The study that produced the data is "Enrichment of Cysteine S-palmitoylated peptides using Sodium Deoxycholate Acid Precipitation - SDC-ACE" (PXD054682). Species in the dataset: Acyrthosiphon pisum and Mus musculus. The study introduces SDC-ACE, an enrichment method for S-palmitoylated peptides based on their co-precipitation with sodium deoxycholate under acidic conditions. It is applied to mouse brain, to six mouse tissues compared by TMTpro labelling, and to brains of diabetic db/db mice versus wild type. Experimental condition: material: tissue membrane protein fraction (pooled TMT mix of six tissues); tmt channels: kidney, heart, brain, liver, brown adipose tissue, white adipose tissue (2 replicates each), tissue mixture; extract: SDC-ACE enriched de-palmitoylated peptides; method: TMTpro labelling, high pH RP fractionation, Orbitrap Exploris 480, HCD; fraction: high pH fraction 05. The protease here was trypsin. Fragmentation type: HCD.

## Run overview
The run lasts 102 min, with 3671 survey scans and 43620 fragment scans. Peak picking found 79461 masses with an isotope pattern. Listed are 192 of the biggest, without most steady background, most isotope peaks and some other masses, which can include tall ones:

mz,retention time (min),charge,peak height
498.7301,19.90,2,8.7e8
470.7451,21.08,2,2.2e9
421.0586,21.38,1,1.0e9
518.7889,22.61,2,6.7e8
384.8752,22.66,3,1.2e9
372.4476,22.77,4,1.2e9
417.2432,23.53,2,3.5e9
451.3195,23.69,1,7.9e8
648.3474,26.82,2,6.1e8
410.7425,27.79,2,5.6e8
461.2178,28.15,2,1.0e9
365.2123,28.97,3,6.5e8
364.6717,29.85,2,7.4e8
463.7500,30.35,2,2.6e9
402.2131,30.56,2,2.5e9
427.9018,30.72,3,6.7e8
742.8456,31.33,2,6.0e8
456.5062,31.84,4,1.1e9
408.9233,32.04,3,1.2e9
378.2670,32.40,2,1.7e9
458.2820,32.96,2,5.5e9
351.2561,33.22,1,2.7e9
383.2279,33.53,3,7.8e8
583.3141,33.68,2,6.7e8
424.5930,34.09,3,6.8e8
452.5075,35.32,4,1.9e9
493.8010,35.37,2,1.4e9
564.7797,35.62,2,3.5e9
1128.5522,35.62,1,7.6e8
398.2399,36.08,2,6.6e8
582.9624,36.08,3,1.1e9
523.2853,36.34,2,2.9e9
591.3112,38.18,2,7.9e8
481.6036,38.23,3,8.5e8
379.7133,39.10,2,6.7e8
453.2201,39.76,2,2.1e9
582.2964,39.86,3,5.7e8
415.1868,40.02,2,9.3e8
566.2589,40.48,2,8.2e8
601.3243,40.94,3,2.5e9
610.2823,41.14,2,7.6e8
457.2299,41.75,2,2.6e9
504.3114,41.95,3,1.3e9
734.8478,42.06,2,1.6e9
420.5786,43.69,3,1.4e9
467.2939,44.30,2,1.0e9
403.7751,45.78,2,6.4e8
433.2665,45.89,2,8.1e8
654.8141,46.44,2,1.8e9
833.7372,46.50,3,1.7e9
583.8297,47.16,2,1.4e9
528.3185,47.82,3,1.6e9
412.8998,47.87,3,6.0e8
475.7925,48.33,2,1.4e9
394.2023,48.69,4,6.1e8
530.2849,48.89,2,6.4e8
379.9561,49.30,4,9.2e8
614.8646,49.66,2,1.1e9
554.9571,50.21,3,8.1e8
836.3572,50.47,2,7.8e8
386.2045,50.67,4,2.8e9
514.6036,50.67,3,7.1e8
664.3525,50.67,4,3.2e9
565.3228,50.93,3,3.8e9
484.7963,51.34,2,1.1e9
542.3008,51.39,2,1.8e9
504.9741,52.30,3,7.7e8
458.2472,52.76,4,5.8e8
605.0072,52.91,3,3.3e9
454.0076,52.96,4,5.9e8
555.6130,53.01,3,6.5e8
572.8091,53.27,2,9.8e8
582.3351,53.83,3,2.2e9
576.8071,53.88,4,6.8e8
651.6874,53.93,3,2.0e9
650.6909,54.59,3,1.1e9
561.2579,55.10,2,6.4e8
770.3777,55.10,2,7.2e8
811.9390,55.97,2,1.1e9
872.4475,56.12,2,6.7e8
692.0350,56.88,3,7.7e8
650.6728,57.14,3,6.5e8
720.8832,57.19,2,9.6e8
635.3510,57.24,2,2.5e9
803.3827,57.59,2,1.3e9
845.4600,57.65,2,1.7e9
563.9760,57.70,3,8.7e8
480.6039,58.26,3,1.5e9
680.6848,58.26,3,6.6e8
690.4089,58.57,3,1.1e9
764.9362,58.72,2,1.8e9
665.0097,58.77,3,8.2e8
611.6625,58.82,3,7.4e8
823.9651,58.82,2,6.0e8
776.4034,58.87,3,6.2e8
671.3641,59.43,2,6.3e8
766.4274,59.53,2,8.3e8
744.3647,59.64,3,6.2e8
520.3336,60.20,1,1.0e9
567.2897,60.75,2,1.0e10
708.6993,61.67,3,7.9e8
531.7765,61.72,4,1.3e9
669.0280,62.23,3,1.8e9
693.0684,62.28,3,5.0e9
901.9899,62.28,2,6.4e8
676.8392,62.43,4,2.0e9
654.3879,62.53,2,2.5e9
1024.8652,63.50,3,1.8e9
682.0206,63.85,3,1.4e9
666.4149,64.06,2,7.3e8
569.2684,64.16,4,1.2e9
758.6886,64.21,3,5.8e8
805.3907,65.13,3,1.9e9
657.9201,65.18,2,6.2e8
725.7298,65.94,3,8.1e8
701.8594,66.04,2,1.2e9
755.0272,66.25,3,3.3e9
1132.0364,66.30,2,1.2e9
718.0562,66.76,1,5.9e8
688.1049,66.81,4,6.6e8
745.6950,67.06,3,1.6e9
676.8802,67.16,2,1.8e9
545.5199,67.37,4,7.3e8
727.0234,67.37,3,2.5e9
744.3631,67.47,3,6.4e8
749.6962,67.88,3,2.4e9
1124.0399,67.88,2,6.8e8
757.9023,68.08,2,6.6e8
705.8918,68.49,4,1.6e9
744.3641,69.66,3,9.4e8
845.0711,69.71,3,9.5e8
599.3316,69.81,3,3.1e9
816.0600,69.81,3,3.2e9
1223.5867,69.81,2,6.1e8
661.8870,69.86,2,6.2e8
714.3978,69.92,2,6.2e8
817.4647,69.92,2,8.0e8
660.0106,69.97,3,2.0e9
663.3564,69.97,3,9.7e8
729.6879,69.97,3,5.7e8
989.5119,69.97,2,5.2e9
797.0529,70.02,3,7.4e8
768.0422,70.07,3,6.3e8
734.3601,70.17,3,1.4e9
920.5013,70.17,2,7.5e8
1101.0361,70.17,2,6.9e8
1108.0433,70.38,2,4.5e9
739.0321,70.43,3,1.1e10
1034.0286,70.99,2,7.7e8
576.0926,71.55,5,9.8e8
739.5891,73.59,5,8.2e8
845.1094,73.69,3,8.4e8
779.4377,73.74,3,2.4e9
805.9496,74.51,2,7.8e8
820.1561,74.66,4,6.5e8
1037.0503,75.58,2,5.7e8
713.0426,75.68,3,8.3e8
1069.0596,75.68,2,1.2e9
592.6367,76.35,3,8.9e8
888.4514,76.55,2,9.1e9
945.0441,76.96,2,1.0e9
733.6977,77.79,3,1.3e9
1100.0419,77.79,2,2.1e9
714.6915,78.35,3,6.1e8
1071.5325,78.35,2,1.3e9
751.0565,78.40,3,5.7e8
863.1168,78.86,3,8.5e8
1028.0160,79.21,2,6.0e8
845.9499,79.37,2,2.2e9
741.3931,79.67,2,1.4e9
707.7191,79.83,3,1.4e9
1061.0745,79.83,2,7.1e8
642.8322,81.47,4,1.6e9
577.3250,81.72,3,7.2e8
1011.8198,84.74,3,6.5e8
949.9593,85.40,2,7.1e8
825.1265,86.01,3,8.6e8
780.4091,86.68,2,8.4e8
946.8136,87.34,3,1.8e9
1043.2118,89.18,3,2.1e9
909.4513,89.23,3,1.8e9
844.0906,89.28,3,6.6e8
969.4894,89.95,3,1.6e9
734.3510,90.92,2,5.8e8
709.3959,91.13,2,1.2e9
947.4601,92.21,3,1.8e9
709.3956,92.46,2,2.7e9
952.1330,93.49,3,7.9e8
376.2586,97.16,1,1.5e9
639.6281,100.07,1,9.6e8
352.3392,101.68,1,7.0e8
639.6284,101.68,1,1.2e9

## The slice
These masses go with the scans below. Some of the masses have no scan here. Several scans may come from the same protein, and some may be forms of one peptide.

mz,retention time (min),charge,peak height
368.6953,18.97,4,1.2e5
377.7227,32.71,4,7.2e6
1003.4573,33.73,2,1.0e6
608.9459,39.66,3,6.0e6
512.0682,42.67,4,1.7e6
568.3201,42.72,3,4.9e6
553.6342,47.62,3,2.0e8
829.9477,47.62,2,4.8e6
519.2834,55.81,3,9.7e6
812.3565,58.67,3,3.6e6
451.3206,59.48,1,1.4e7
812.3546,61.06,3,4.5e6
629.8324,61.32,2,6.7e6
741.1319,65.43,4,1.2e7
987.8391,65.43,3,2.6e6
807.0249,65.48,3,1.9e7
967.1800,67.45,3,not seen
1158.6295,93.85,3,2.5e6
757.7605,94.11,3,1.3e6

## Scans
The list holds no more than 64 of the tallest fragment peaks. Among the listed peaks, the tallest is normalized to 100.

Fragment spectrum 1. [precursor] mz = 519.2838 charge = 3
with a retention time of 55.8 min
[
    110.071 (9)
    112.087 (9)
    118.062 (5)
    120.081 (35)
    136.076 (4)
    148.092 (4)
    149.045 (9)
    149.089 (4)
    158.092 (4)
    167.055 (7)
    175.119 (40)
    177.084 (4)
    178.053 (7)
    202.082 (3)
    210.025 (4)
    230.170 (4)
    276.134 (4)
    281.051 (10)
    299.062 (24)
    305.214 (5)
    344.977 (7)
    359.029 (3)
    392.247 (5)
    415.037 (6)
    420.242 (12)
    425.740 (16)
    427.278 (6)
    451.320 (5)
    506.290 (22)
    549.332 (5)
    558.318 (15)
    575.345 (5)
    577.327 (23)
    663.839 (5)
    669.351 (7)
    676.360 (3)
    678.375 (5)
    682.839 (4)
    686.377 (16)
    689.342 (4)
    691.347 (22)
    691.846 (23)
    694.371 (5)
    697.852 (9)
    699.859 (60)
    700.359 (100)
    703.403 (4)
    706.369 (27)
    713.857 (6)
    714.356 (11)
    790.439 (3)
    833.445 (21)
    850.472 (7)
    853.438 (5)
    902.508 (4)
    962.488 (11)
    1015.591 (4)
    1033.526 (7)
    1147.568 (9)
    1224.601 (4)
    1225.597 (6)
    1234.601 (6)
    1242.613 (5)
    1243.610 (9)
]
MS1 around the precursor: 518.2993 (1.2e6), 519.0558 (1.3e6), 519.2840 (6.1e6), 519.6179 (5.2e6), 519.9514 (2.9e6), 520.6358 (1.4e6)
Peaks accounted for: 175.119 is y1 +R; 703.403 is y7; 850.472 is y8 +F; 425.740 is y8^2; 392.247 is b1 +[TMTpro]-S; 577.327 is b3 +GQ; 706.369 is b4 +E; 853.438 is b5 +F; 158.092 is y1-NH3; 686.377 is y7-NH3; 833.445 is y8-NH3; 962.488 is y9-NH3; 1147.568 is y11-NH3; 689.342 is b4-NH3; 549.332 is a3; 678.375 is a4; 112.087 is R-NH3 immonium; 120.081 is F immonium; 305.214 is intact tag
Suggested sequence: [TMTpro]-SGQEFLVSSAAR (90%)

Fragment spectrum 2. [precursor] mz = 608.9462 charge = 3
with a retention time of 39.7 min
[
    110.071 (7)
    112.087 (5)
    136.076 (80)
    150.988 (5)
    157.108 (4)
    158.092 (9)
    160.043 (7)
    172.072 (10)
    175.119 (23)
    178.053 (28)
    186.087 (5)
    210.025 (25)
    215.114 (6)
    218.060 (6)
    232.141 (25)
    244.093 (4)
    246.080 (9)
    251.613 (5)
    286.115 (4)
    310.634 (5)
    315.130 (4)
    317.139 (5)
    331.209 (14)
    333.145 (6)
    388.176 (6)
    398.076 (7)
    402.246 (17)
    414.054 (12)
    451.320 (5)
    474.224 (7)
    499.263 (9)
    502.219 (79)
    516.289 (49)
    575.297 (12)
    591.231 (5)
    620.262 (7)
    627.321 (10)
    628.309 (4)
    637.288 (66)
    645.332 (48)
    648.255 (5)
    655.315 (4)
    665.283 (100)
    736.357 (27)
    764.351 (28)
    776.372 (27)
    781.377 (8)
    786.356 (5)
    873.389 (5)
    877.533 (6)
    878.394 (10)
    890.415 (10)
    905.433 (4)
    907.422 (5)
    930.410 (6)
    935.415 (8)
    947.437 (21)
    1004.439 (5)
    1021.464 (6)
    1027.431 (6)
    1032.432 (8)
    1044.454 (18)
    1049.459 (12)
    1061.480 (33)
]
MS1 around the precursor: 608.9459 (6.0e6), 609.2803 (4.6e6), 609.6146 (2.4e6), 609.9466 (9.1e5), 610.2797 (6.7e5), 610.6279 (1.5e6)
Peaks accounted for: 175.119 is y1 +R; 232.141 is y2 +G; 331.209 is y3 +V; 402.246 is y4 +A; 516.289 is y5 +N; 645.332 is y6 +E; 776.372 is y7 +M; 890.415 is y8 +N; 947.437 is y9 +G; 474.224 is y9^2; 1061.480 is y10 +N; 317.139 is b2 +RC[Carbamidomethyl]; 388.176 is b3 +A; 502.219 is b4 +N; 251.613 is b4^2; 665.283 is b5 +Y; 333.145 is b5^2; 764.351 is b6 +V; 878.394 is b7 +N; 935.415 is b8 +G; 1049.459 is b9 +N; 157.108 is y1-H2O; 158.092 is y1-NH3; 215.114 is y2-NH3; 499.263 is y5-NH3; 627.321 is y6-H2O; 628.309 is y6-NH3; 873.389 is y8-NH3; 930.410 is y9-NH3; 1044.454 is y10-NH3; 648.255 is b5-NH3; 1032.432 is b9-NH3; 637.288 is a5; 736.357 is a6; 907.422 is a8; 1021.464 is a9; 172.072 is int(NG); 186.087 is int(AN); 244.093 is int(EN); 286.115 is int(NGN); 315.130 is int(ENA); 112.087 is R-NH3 immonium; 136.076 is Y immonium
Suggested sequence: RC[Carbamidomethyl]ANYVNGNMENAVGR (99%)

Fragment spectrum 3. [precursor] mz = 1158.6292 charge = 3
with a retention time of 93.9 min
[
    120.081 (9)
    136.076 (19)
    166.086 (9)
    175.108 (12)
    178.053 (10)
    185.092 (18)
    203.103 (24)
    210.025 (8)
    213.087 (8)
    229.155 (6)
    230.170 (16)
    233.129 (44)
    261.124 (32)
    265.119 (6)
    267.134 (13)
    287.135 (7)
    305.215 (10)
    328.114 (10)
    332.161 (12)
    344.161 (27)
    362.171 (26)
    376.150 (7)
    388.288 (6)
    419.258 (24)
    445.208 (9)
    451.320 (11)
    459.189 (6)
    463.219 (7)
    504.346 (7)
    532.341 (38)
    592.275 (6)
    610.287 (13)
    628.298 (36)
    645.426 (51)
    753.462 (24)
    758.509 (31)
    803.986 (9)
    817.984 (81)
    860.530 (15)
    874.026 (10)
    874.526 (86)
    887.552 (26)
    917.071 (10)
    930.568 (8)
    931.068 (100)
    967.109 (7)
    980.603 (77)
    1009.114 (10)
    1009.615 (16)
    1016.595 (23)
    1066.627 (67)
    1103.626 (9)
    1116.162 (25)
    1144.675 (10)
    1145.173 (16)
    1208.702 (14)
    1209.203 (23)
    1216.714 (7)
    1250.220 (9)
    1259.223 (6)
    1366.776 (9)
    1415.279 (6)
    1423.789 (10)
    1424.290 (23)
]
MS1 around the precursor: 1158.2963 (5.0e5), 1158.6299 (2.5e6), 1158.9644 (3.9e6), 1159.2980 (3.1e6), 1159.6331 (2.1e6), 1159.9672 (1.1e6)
Peaks accounted for: 166.086 is y1 +F; 267.134 is y2 +T; 628.298 is y5 +PYT; 419.258 is b1 +[TMTpro]-N; 532.341 is b2 +I; 645.426 is b3 +I; 758.509 is b4 +L; 887.552 is b5 +E; 1016.595 is b6 +E; 753.462 is b8^2 +GK[TMTpro]; 817.984 is b9^2 +E; 874.526 is b10^2 +I; 931.068 is b11^2 +L; 980.603 is b12^2 +V; 1009.114 is b13^2 +G; 1066.627 is b14^2 +D; 1116.162 is b15^2 +V; 1144.675 is b16^2 +G; 1208.702 is b17^2 +Q; 1259.223 is b18^2 +T; 1423.789 is b21^2 +VDD; 610.287 is y5-H2O; 1250.220 is b18-H2O^2; 1415.279 is b21-NH3^2; 504.346 is a2; 175.108 is int(TT-CO); 185.092 is int(DP-CO); 203.103 is int(TT); 213.087 is int(DP); 233.129 is int(PY-CO); 261.124 is int(PY); 265.119 is int(YT); 287.135 is int(GQT); 328.114 is int(DDP); 344.161 is int(PYT-H2O); 362.171 is int(PYT); 376.150 is int(DPY); 463.219 is int(PYTT); 120.081 is F immonium; 136.076 is Y immonium; 305.215 is intact tag; 1009.615 is b13^2+i; 1145.173 is b16^2+i; 1209.203 is b17^2+i; 1424.290 is b21^2+i
Suggested sequence: [TMTpro]-NIILEEGK[TMTpro]EILVGDVGQTVDDPYTTF (99%)

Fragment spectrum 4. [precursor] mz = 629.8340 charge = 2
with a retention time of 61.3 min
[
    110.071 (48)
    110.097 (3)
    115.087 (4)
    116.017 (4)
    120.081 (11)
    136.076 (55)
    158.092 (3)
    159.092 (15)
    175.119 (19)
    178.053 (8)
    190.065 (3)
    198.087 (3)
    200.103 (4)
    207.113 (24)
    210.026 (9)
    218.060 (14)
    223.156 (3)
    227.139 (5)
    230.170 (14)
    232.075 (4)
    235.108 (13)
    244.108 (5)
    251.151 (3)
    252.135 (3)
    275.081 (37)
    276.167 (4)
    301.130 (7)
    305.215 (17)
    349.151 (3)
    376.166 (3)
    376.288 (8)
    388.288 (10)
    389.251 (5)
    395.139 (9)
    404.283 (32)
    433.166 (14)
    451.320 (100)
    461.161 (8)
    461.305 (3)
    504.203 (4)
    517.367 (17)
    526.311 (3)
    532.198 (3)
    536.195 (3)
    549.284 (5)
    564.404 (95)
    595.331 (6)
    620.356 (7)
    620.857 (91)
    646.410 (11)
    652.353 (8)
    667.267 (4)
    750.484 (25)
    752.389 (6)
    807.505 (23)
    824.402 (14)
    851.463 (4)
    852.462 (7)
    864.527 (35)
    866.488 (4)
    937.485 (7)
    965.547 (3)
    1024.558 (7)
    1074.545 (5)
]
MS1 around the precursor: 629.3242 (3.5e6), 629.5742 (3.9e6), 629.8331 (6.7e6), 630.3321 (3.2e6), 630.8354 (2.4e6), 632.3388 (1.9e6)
Peaks accounted for: 451.320 is y1 +K[TMTpro]; 564.404 is y2 +L; 750.484 is y3 +W; 807.505 is y4 +G; 864.527 is y5 +G; 1024.558 is y6 +C[Carbamidomethyl]; 235.108 is b2 +YA; 395.139 is b3 +C[Carbamidomethyl]; 207.113 is a2; 190.065 is int(C[Carbamidomethyl]G-CO); 218.060 is int(C[Carbamidomethyl]G); 232.075 is int(AC[Carbamidomethyl]); 244.108 is int(GW); 275.081 is int(C[Carbamidomethyl]GG); 301.130 is int(GGW); 461.161 is int(C[Carbamidomethyl]GGW); 136.076 is Y immonium; 159.092 is W immonium; 305.215 is intact tag
Suggested sequence: YAC[Carbamidomethyl]GGWLK[TMTpro] (98%)

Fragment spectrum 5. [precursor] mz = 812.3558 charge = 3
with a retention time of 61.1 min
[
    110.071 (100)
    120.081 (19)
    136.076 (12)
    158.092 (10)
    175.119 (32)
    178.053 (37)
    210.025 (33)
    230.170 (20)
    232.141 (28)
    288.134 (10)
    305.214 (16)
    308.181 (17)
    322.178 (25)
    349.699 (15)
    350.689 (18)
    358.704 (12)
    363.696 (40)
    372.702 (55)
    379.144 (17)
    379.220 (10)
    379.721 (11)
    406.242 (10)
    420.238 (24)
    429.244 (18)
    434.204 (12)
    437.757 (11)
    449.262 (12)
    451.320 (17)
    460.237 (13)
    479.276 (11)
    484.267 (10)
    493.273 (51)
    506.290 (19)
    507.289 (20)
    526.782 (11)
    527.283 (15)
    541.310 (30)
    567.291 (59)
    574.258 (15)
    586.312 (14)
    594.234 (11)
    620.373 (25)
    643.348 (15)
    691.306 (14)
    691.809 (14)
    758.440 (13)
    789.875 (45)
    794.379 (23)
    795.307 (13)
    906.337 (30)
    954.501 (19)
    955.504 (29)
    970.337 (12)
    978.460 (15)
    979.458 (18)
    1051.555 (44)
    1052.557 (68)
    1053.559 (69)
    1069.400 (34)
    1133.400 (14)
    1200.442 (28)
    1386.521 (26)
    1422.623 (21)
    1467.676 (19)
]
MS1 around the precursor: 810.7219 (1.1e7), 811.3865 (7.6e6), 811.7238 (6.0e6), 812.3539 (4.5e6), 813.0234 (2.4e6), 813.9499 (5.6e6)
Peaks accounted for: 175.119 is y1 +R; 232.141 is y2 +G; 434.204 is y4 +SD; 970.337 is y9; 1133.400 is y10 +Y; 506.290 is b3 +[TMTpro]-GGS; 643.348 is b4 +H; 322.178 is b4^2; 372.702 is b5^2 +T; 429.244 is b6^2 +L; 493.273 is b7^2 +Q; 586.312 is b8^2 +W; 158.092 is y1-NH3; 574.258 is y6-CH4SO; 906.337 is y9-CH4SO; 1069.400 is y10-CH4SO; 1200.442 is y11-CH4SO; 1386.521 is y12-CH4SO; 363.696 is b5-H2O^2; 420.238 is b6-H2O^2; 484.267 is b7-H2O^2; 110.071 is H immonium; 136.076 is Y immonium; 305.214 is intact tag
Suggested sequence: [TMTpro]-GGSHTLQWMYGC[Carbamidomethyl]DM[Oxidation]GSDGR (99%)

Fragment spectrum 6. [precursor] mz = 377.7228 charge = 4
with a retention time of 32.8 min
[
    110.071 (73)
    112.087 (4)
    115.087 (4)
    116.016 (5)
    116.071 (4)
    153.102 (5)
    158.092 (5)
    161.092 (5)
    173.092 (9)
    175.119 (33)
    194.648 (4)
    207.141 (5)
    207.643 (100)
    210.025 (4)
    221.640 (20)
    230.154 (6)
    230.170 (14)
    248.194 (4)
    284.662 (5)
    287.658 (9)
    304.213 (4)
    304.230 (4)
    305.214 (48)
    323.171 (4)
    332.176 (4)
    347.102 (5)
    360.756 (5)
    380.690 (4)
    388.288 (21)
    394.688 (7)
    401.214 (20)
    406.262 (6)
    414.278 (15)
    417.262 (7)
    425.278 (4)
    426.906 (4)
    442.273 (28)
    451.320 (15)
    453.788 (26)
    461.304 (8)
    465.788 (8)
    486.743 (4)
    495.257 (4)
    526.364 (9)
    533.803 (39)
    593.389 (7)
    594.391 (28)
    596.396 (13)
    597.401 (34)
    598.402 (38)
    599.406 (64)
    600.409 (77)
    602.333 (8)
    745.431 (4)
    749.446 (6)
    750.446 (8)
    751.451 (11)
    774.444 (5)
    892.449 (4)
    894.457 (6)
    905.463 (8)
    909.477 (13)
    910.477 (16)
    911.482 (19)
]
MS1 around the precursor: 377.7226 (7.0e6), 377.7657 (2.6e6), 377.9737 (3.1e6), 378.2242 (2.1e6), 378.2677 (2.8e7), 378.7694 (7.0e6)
Peaks accounted for: 175.119 is y1 +R; 304.213 is y2^2 +K[TMTpro]; 360.756 is y3^2 +L; 425.278 is y4^2 +E; 453.788 is y5^2 +G; 533.803 is y6^2 +C[Carbamidomethyl]; 442.273 is b1 +[TMTpro]-H; 221.640 is b1^2; 394.688 is b4^2 +C[Carbamidomethyl]GE; 158.092 is y1-NH3; 414.278 is a1; 347.102 is int(C[Carbamidomethyl]GE); 110.071 is H immonium; 112.087 is R-NH3 immonium; 305.214 is intact tag
Suggested sequence: [TMTpro]-HC[Carbamidomethyl]GELK[TMTpro]R (99%)

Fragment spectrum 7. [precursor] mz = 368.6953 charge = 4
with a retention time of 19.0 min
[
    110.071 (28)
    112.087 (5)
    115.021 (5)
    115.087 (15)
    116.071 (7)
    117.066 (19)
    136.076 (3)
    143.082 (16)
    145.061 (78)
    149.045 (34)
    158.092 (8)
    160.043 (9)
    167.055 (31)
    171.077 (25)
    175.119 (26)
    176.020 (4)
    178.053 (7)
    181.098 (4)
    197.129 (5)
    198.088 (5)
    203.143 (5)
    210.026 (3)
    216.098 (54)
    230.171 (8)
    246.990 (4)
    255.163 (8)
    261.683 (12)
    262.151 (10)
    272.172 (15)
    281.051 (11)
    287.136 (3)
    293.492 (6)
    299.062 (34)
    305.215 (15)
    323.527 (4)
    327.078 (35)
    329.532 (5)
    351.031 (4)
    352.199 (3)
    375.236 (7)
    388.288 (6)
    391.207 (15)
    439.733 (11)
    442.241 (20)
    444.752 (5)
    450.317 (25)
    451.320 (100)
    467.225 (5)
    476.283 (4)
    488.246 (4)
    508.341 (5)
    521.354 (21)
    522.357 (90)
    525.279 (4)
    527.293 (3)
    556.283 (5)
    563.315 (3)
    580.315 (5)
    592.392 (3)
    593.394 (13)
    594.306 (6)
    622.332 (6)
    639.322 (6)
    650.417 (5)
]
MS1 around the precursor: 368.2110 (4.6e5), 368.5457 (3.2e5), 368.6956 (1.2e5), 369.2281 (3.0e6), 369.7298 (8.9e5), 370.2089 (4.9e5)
Peaks accounted for: 175.119 is y1 +R; 262.151 is y2 +S; 488.246 is y4 +PE; 391.207 is y6^2 +HR; 439.733 is y7^2 +P; 293.492 is y7^3; 594.306 is b3 +[TMTpro]-SSD; 158.092 is y1-NH3; 110.071 is H immonium; 112.087 is R-NH3 immonium; 305.215 is intact tag
Suggested sequence: [TMTpro]-SSDPHRPESR (90%)

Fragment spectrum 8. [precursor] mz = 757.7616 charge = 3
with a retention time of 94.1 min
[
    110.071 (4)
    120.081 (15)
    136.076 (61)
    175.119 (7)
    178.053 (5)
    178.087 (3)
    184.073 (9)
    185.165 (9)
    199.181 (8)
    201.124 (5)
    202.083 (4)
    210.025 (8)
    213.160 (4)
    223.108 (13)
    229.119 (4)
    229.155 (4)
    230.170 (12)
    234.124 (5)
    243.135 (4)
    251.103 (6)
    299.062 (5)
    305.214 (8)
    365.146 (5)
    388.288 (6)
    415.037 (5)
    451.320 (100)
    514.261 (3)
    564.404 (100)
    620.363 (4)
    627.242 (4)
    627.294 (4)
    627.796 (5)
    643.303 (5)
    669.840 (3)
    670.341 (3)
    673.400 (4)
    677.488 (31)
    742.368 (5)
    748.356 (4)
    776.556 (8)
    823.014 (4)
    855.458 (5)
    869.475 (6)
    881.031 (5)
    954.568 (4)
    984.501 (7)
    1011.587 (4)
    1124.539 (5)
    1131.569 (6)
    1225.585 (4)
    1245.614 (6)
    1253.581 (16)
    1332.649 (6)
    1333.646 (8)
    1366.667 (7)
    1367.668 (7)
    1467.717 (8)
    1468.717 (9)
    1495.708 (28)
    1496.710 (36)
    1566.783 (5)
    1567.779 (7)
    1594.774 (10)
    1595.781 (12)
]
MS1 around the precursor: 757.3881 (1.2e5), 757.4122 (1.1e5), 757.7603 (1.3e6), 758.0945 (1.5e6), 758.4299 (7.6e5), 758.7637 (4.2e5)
Peaks accounted for: 451.320 is y1 +K[TMTpro]; 564.404 is y2 +L; 677.488 is y3 +I; 776.556 is y4 +V; 823.014 is y11^2; 251.103 is b2 +YS; 365.146 is b3 +N; 627.242 is b5 +FD; 1124.539 is b9; 1253.581 is b10 +E; 627.294 is b10^2; 1366.667 is b11 +L; 1495.708 is b12 +E; 748.356 is b12^2; 1594.774 is b13 +V; 223.108 is a2; 1225.585 is a10; 1467.717 is a12; 1566.783 is a13; 184.073 is int(SN-H2O); 185.165 is int(VI-CO); 201.124 is int(DI-CO); 202.083 is int(SN); 213.160 is int(VI); 229.119 is int(DI); 243.135 is int(EL); 514.261 is int(LRDE); 120.081 is F immonium; 136.076 is Y immonium; 305.214 is intact tag; 627.796 is b10^2+i; 1367.668 is b11+i; 1468.717 is a12+i; 1496.710 is b12+i; 1567.779 is a13+i; 1595.781 is b13+i
Suggested sequence: YSNFDILRDELEVILK[TMTpro] (99%)

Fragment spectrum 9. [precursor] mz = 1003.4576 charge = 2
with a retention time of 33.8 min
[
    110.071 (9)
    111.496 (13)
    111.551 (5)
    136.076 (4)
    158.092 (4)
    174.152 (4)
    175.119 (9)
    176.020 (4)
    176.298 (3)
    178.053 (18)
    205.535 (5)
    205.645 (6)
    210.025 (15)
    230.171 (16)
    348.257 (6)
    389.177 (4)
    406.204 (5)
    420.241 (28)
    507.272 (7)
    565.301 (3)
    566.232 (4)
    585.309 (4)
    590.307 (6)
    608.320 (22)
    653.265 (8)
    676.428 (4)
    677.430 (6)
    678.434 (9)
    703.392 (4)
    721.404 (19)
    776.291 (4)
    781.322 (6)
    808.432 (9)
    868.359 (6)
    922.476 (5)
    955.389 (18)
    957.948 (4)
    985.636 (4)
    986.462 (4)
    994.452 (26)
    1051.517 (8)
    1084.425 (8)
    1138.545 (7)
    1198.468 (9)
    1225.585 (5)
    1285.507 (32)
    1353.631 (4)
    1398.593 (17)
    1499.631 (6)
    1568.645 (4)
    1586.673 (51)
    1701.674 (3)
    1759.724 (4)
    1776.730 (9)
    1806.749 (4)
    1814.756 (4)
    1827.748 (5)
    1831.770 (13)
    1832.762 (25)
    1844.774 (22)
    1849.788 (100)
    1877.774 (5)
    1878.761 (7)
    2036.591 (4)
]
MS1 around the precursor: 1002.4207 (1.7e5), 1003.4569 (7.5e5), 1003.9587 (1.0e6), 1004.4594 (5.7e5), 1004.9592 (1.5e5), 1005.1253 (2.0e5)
Peaks accounted for: 175.119 is y1 +R; 406.204 is y4 +SSG; 566.232 is y5 +C[Carbamidomethyl]; 653.265 is y6 +S; 781.322 is y7 +Q; 868.359 is y8 +S; 955.389 is y9 +S; 1084.425 is y10 +E; 1198.468 is y11 +N; 1285.507 is y12 +S; 1398.593 is y13 +I; 1499.631 is y14 +T; 1586.673 is y15 +S; 420.241 is b1 +[TMTpro]-D; 507.272 is b2 +S; 608.320 is b3 +T; 721.404 is b4 +I; 808.432 is b5 +S; 922.476 is b6 +N; 1051.517 is b7 +E; 1138.545 is b8 +S; 1225.585 is b9 +S; 1353.631 is b10 +Q; 1831.770 is b15; 158.092 is y1-NH3; 389.177 is y4-NH3; 1568.645 is y15-H2O; 590.307 is b3-H2O; 703.392 is b4-H2O; 1814.756 is b15-NH3; 994.452 is prec-H2O^2; 1832.762 is b15+i
Suggested sequence: [TMTpro]-DSTISNESSQSC[Carbamidomethyl]SSGR (99%)

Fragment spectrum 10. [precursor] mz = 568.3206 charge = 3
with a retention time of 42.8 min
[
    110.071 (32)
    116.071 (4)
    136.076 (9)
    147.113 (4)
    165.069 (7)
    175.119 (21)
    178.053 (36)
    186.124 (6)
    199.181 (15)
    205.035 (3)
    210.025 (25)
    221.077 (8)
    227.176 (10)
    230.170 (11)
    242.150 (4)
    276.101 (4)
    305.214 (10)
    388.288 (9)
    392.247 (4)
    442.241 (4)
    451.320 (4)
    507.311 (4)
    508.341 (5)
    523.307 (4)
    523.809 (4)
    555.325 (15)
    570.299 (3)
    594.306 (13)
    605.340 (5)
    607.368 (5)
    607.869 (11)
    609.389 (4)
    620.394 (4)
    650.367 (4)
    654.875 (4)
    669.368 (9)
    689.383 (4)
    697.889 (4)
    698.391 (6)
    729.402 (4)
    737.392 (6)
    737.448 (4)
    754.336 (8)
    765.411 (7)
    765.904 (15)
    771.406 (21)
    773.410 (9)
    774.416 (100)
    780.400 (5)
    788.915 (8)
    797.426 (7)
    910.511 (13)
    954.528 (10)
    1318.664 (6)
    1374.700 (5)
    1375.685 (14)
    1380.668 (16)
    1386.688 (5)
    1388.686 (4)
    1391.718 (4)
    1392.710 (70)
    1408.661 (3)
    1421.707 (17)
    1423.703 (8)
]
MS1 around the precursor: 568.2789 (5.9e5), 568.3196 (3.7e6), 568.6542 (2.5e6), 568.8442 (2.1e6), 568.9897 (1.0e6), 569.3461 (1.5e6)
Peaks accounted for: 175.119 is y1 +R; 555.325 is y7^2; 392.247 is b1 +[TMTpro]-S; 594.306 is b3 +SD; 754.336 is b4 +C[Carbamidomethyl]; 650.367 is b6^2 +IK[TMTpro]; 729.402 is b8^2 +SA; 305.214 is intact tag
Suggested sequence: [TMTpro]-SSDC[Carbamidomethyl]IK[TMTpro]SAAR (90%)

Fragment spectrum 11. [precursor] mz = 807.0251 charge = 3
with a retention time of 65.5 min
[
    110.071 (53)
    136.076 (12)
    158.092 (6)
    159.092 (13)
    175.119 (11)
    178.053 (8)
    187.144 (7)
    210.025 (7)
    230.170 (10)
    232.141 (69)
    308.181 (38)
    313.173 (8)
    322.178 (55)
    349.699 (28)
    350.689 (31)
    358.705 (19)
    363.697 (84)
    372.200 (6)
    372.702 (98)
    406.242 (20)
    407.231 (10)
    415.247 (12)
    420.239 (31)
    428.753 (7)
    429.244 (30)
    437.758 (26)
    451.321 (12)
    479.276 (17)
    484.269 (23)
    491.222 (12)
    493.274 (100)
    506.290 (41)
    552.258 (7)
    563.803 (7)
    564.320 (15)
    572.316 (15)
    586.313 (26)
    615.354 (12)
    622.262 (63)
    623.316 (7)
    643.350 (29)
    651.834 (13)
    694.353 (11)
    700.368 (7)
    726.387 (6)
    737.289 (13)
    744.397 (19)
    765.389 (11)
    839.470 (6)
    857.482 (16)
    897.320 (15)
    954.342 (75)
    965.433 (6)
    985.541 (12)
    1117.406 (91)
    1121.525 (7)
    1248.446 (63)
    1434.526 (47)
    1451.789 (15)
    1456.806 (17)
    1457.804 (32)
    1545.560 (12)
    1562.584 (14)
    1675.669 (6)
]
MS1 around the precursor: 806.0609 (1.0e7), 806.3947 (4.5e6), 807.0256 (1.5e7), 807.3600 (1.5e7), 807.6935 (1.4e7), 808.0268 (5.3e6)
Against scan 5, the neutral mass is about 15.99 Da lighter. Recurring here: scan 5's b4, b4^2, b5^2, b6^2, b7^2, b8^2, y1 and y2. Shifted by that mass: that scan's y9 to 954.342, y10 to 1117.406.
Peaks accounted for: 175.119 is y1 +R; 232.141 is y2 +G; 491.222 is y5 +GSD; 622.262 is y6 +M; 737.289 is y7 +D; 897.320 is y8 +C[Carbamidomethyl]; 954.342 is y9 +G; 1117.406 is y10 +Y; 1248.446 is y11 +M; 1434.526 is y12 +W; 1562.584 is y13 +Q; 1675.669 is y14 +L; 506.290 is b3 +[TMTpro]-GGS; 643.350 is b4 +H; 322.178 is b4^2; 744.397 is b5 +T; 372.702 is b5^2; 857.482 is b6 +L; 429.244 is b6^2; 985.541 is b7 +Q; 493.274 is b7^2; 586.313 is b8^2 +W; 651.834 is b9^2 +M; 158.092 is y1-NH3; 1545.560 is y13-NH3; 313.173 is b4-H2O^2; 726.387 is b5-H2O; 363.697 is b5-H2O^2; 839.470 is b6-H2O; 420.239 is b6-H2O^2; 484.269 is b7-H2O^2; 615.354 is a4; 110.071 is H immonium; 136.076 is Y immonium; 159.092 is W immonium
Suggested sequence: [TMTpro]-GGSHTLQWMYGC[Carbamidomethyl]DMGSDGR (99%)

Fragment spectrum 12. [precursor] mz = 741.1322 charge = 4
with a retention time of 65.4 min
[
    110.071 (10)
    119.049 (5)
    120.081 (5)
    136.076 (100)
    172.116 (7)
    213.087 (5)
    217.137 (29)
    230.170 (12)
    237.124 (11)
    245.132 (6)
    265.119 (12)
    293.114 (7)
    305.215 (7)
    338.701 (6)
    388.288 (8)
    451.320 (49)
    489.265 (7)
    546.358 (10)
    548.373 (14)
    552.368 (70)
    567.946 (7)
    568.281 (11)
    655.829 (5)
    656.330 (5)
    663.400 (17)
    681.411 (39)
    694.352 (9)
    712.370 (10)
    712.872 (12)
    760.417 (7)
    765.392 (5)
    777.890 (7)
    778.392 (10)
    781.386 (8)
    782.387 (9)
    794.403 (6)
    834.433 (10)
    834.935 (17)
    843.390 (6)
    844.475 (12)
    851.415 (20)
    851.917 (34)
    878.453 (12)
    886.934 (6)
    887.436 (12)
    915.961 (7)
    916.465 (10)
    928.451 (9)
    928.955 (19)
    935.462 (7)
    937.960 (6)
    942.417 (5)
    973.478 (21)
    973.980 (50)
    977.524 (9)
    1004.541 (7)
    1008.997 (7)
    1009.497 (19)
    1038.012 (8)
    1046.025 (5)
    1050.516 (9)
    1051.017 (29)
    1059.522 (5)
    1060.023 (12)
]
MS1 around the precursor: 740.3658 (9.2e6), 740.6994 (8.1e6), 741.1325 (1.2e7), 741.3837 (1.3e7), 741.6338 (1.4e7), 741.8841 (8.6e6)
Peaks accounted for: 451.320 is y1 +K[TMTpro]; 552.368 is y2 +T; 681.411 is y3 +E; 844.475 is y4 +Y; 245.132 is b2 +ML; 1004.541 is b6; 777.890 is b10^2; 834.433 is b11^2 +L; 915.961 is b12^2 +Y; 973.478 is b13^2 +D; 1008.997 is b14^2 +A; 1059.522 is b15^2 +T; 663.400 is y3-H2O; 1050.516 is b15-H2O^2; 1051.017 is b15-NH3^2; 217.137 is a2; 213.087 is int(PD); 237.124 is int(TY-CO); 265.119 is int(TY); 293.114 is int(YE); 760.417 is int(PDK[TMTpro]D); 136.076 is Y immonium; 305.215 is intact tag; 778.392 is b10^2+i; 834.935 is b11^2+i; 916.465 is b12^2+i
Suggested sequence: MLPDK[TMTpro]DC[Carbamidomethyl]RYALYDATYETK[TMTpro] (99%)

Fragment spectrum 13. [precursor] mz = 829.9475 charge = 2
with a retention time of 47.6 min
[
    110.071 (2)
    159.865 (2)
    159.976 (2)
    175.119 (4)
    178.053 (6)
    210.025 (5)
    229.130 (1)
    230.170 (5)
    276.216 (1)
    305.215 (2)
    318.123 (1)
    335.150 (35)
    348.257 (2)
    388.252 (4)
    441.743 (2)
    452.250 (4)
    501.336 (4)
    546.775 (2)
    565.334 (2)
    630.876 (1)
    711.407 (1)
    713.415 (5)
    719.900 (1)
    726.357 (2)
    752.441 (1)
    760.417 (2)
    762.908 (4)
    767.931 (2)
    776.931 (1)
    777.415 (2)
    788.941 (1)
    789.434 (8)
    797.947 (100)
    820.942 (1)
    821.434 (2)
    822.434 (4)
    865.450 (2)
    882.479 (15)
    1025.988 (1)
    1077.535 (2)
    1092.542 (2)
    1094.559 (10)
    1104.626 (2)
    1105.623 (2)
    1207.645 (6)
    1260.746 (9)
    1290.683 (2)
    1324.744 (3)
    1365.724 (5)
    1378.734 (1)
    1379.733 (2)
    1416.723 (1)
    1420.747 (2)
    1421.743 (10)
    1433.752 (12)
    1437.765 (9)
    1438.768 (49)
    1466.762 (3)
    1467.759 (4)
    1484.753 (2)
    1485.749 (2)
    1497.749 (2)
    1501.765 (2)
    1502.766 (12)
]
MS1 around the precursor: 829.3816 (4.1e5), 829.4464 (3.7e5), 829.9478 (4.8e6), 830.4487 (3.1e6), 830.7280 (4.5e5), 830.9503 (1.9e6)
Peaks accounted for: 175.119 is y1 +R; 335.150 is y2 +C[Carbamidomethyl]; 882.479 is y4 +K[TMTpro]D; 441.743 is y4^2; 1094.559 is y6 +PD; 1207.645 is y7 +L; 452.250 is b1 +[TMTpro]-M[Oxidation]; 565.334 is b2 +L; 777.415 is b4 +PD; 1324.744 is b6 +K[TMTpro]D; 318.123 is y2-NH3; 865.450 is y4-NH3; 1077.535 is y6-NH3; 501.336 is b2-CH4SO; 713.415 is b4-CH4SO; 1260.746 is b6-CH4SO; 1466.762 is b7-H2O; 1467.759 is b7-NH3; 797.947 is prec-CH4SO^2; 820.942 is prec-H2O^2; 821.434 is prec-NH3^2; 760.417 is int(PDK[TMTpro]D); 305.215 is intact tag
Suggested sequence: [TMTpro]-M[Oxidation]LPDK[TMTpro]DC[Carbamidomethyl]R (99%)

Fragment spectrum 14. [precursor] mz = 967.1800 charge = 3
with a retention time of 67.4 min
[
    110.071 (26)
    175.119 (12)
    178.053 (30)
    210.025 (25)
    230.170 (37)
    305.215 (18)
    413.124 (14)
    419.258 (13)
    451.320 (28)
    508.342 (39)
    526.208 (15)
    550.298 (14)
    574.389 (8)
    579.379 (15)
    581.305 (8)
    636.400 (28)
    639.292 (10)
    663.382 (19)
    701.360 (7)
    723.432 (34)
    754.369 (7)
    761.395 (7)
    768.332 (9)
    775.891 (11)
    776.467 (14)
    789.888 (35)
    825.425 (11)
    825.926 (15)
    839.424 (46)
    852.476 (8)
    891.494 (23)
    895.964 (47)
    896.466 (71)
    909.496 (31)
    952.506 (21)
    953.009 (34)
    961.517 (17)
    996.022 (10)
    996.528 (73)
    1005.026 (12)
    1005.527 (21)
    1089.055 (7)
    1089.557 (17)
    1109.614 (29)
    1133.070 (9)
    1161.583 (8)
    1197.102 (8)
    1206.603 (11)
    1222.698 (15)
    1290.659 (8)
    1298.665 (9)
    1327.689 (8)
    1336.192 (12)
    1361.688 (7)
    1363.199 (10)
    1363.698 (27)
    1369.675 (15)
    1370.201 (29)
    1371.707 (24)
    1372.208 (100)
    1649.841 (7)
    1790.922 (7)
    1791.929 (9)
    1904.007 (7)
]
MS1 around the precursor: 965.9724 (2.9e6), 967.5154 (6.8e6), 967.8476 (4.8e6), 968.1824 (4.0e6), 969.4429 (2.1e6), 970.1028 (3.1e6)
Peaks accounted for: 451.320 is y1 +K[TMTpro]; 508.342 is y2 +G; 579.379 is y3 +A; 636.400 is y4 +G; 723.432 is y5 +S; 852.476 is y6 +E; 909.496 is y7 +G; 996.528 is y8 +S; 1109.614 is y9 +I; 1222.698 is y10 +I; 1005.026 is y16^2; 419.258 is b1 +[TMTpro]-N; 550.298 is b2 +M; 663.382 is b3 +I; 776.467 is b4 +I; 891.494 is b5 +D; 789.888 is b10^2; 839.424 is b11^2 +V; 1790.922 is b12 +I; 895.964 is b12^2; 1904.007 is b13 +I; 952.506 is b13^2; 996.022 is b14^2 +S; 1089.055 is b16^2 +GE; 701.360 is b9-NH3^2; 305.215 is intact tag; 896.466 is b12^2+i; 953.009 is b13^2+i; 1005.527 is y16^2+i; 1791.929 is b12+i
Suggested sequence: [TMTpro]-NMIIDRENQC[Carbamidomethyl]VIISGESGAGK[TMTpro] (99%)

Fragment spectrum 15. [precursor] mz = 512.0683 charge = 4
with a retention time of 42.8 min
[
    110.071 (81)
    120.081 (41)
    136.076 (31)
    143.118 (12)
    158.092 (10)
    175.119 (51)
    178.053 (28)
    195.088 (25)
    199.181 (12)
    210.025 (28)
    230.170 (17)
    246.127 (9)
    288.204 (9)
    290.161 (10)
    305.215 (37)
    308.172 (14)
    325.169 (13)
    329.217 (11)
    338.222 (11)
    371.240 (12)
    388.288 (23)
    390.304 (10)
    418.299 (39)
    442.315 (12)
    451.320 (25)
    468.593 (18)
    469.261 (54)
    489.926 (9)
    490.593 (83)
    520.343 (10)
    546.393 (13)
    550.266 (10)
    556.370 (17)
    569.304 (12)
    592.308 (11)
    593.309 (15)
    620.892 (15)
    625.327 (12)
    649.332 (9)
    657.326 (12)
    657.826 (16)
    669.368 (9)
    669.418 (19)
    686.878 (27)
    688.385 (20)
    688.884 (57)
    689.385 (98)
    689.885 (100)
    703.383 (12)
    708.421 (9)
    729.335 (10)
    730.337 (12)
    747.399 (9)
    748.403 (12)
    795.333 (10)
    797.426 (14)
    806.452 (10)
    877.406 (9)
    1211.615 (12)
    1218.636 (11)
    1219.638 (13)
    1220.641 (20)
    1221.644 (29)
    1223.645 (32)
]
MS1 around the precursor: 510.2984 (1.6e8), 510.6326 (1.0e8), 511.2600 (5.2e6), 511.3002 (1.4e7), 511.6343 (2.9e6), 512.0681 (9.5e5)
Peaks accounted for: 451.320 is y1 +K[TMTpro]; 442.315 is y2^2 +K[TMTpro]; 556.370 is y4^2 +EV; 620.892 is y5^2 +E; 669.418 is y6^2 +P; 520.343 is b2 +K[TMTpro]S; 708.421 is b4 +ST; 305.215 is intact tag
Suggested sequence: K[TMTpro]SSTPEEVK[TMTpro]K[TMTpro] (85%)

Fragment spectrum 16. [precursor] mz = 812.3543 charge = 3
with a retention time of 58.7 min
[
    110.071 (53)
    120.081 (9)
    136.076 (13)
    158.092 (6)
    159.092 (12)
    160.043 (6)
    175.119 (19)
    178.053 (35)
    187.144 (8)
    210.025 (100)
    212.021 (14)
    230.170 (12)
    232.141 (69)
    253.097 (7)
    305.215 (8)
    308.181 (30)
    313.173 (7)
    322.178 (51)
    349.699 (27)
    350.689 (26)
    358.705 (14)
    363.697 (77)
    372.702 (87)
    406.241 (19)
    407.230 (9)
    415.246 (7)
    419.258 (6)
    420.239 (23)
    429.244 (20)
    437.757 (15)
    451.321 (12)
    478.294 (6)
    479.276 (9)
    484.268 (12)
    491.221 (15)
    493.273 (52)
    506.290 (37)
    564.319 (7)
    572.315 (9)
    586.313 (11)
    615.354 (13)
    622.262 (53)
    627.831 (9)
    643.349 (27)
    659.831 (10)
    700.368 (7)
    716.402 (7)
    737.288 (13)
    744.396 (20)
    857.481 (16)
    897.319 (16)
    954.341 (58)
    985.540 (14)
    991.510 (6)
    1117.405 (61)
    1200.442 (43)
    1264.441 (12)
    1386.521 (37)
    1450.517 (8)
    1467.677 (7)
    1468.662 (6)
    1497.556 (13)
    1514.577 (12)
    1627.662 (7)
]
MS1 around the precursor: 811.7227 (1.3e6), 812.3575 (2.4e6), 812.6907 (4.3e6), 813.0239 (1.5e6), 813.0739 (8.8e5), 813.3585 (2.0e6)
The same precursor as scan 5, but 2 min earlier. A modification may sit on another residue here, which would move the fragments between the two sites. Shared peaks include that scan's b4, b4^2, b5^2, b6^2, b7^2, b8^2, y1 and y2.
Peaks accounted for: 175.119 is y1 +R; 232.141 is y2 +G; 491.221 is y5 +GSD; 622.262 is y6 +M; 737.288 is y7 +D; 897.319 is y8 +C[Carbamidomethyl]; 954.341 is y9 +G; 1117.405 is y10 +Y; 1264.441 is y11 +M[Oxidation]; 1450.517 is y12 +W; 419.258 is b2 +[TMTpro]-GG; 506.290 is b3 +S; 643.349 is b4 +H; 322.178 is b4^2; 744.396 is b5 +T; 372.702 is b5^2; 857.481 is b6 +L; 429.244 is b6^2; 985.540 is b7 +Q; 493.273 is b7^2; 586.313 is b8^2 +W; 659.831 is b9^2 +M[Oxidation]; 158.092 is y1-NH3; 1200.442 is y11-CH4SO; 1386.521 is y12-CH4SO; 1514.577 is y13-CH4SO; 1627.662 is y14-CH4SO; 313.173 is b4-H2O^2; 363.697 is b5-H2O^2; 420.239 is b6-H2O^2; 484.268 is b7-H2O^2; 478.294 is a3; 615.354 is a4; 716.402 is a5; 110.071 is H immonium; 136.076 is Y immonium; 159.092 is W immonium; 305.215 is intact tag
Suggested sequence: [TMTpro]-GGSHTLQWM[Oxidation]YGC[Carbamidomethyl]DMGSDGR (99%)

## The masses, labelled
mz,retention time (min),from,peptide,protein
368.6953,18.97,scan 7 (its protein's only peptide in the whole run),[TMTpro]-SSDPHRPESR,Znf318 (rests on one peptide)
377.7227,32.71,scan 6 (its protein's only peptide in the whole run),[TMTpro]-HC[Carbamidomethyl]GELK[TMTpro]R,Tpd52l2 (rests on one peptide)
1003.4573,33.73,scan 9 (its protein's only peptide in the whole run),[TMTpro]-DSTISNESSQSC[Carbamidomethyl]SSGR,Sgsm1 (rests on one peptide)
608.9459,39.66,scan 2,RC[Carbamidomethyl]ANYVNGNMENAVGR,Mme
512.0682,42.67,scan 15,K[TMTpro]SSTPEEVK[TMTpro]K[TMTpro],Cfl1
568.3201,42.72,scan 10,[TMTpro]-SSDC[Carbamidomethyl]IK[TMTpro]SAAR,Mme
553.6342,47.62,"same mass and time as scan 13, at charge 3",[TMTpro]-M[Oxidation]LPDK[TMTpro]DC[Carbamidomethyl]R,Cfl1
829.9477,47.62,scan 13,[TMTpro]-M[Oxidation]LPDK[TMTpro]DC[Carbamidomethyl]R,Cfl1
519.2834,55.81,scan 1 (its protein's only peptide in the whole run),[TMTpro]-SGQEFLVSSAAR,Adgrg4 (rests on one peptide)
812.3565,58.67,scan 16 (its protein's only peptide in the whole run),[TMTpro]-GGSHTLQWM[Oxidation]YGC[Carbamidomethyl]DMGSDGR,H2-Q7 (or a close relative) (rests on one peptide)
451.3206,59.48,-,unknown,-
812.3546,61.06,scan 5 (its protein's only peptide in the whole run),[TMTpro]-GGSHTLQWMYGC[Carbamidomethyl]DM[Oxidation]GSDGR,H2-Q7 (or a close relative) (rests on one peptide)
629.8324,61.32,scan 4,YAC[Carbamidomethyl]GGWLK[TMTpro],Mme (or a close relative)
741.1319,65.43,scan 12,MLPDK[TMTpro]DC[Carbamidomethyl]RYALYDATYETK[TMTpro],Cfl1
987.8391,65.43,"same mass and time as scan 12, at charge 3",MLPDK[TMTpro]DC[Carbamidomethyl]RYALYDATYETK[TMTpro],Cfl1
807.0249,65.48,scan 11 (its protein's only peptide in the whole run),[TMTpro]-GGSHTLQWMYGC[Carbamidomethyl]DMGSDGR,H2-Q7 (or a close relative) (rests on one peptide)
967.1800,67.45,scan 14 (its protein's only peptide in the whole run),[TMTpro]-NMIIDRENQC[Carbamidomethyl]VIISGESGAGK[TMTpro],Myo1e (rests on one peptide)
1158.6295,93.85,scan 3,[TMTpro]-NIILEEGK[TMTpro]EILVGDVGQTVDDPYTTF,Cfl1
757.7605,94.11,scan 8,YSNFDILRDELEVILK[TMTpro],Mme

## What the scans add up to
- Scans 2, 4, 8 and 10: 4 peptides of Neprilysin (Mme, Q61391). These scans cover residues 59-68, 86-93, 104-119 and 410-425 of its 750 residues. 1 of the peptides could also come from a close relative.
- Scans 3, 12, 13 and 15: 4 peptides of Cofilin-1 (Cfl1, P18760). These scans cover residues 22-31, 46-71 and 74-92 of its 166 residues.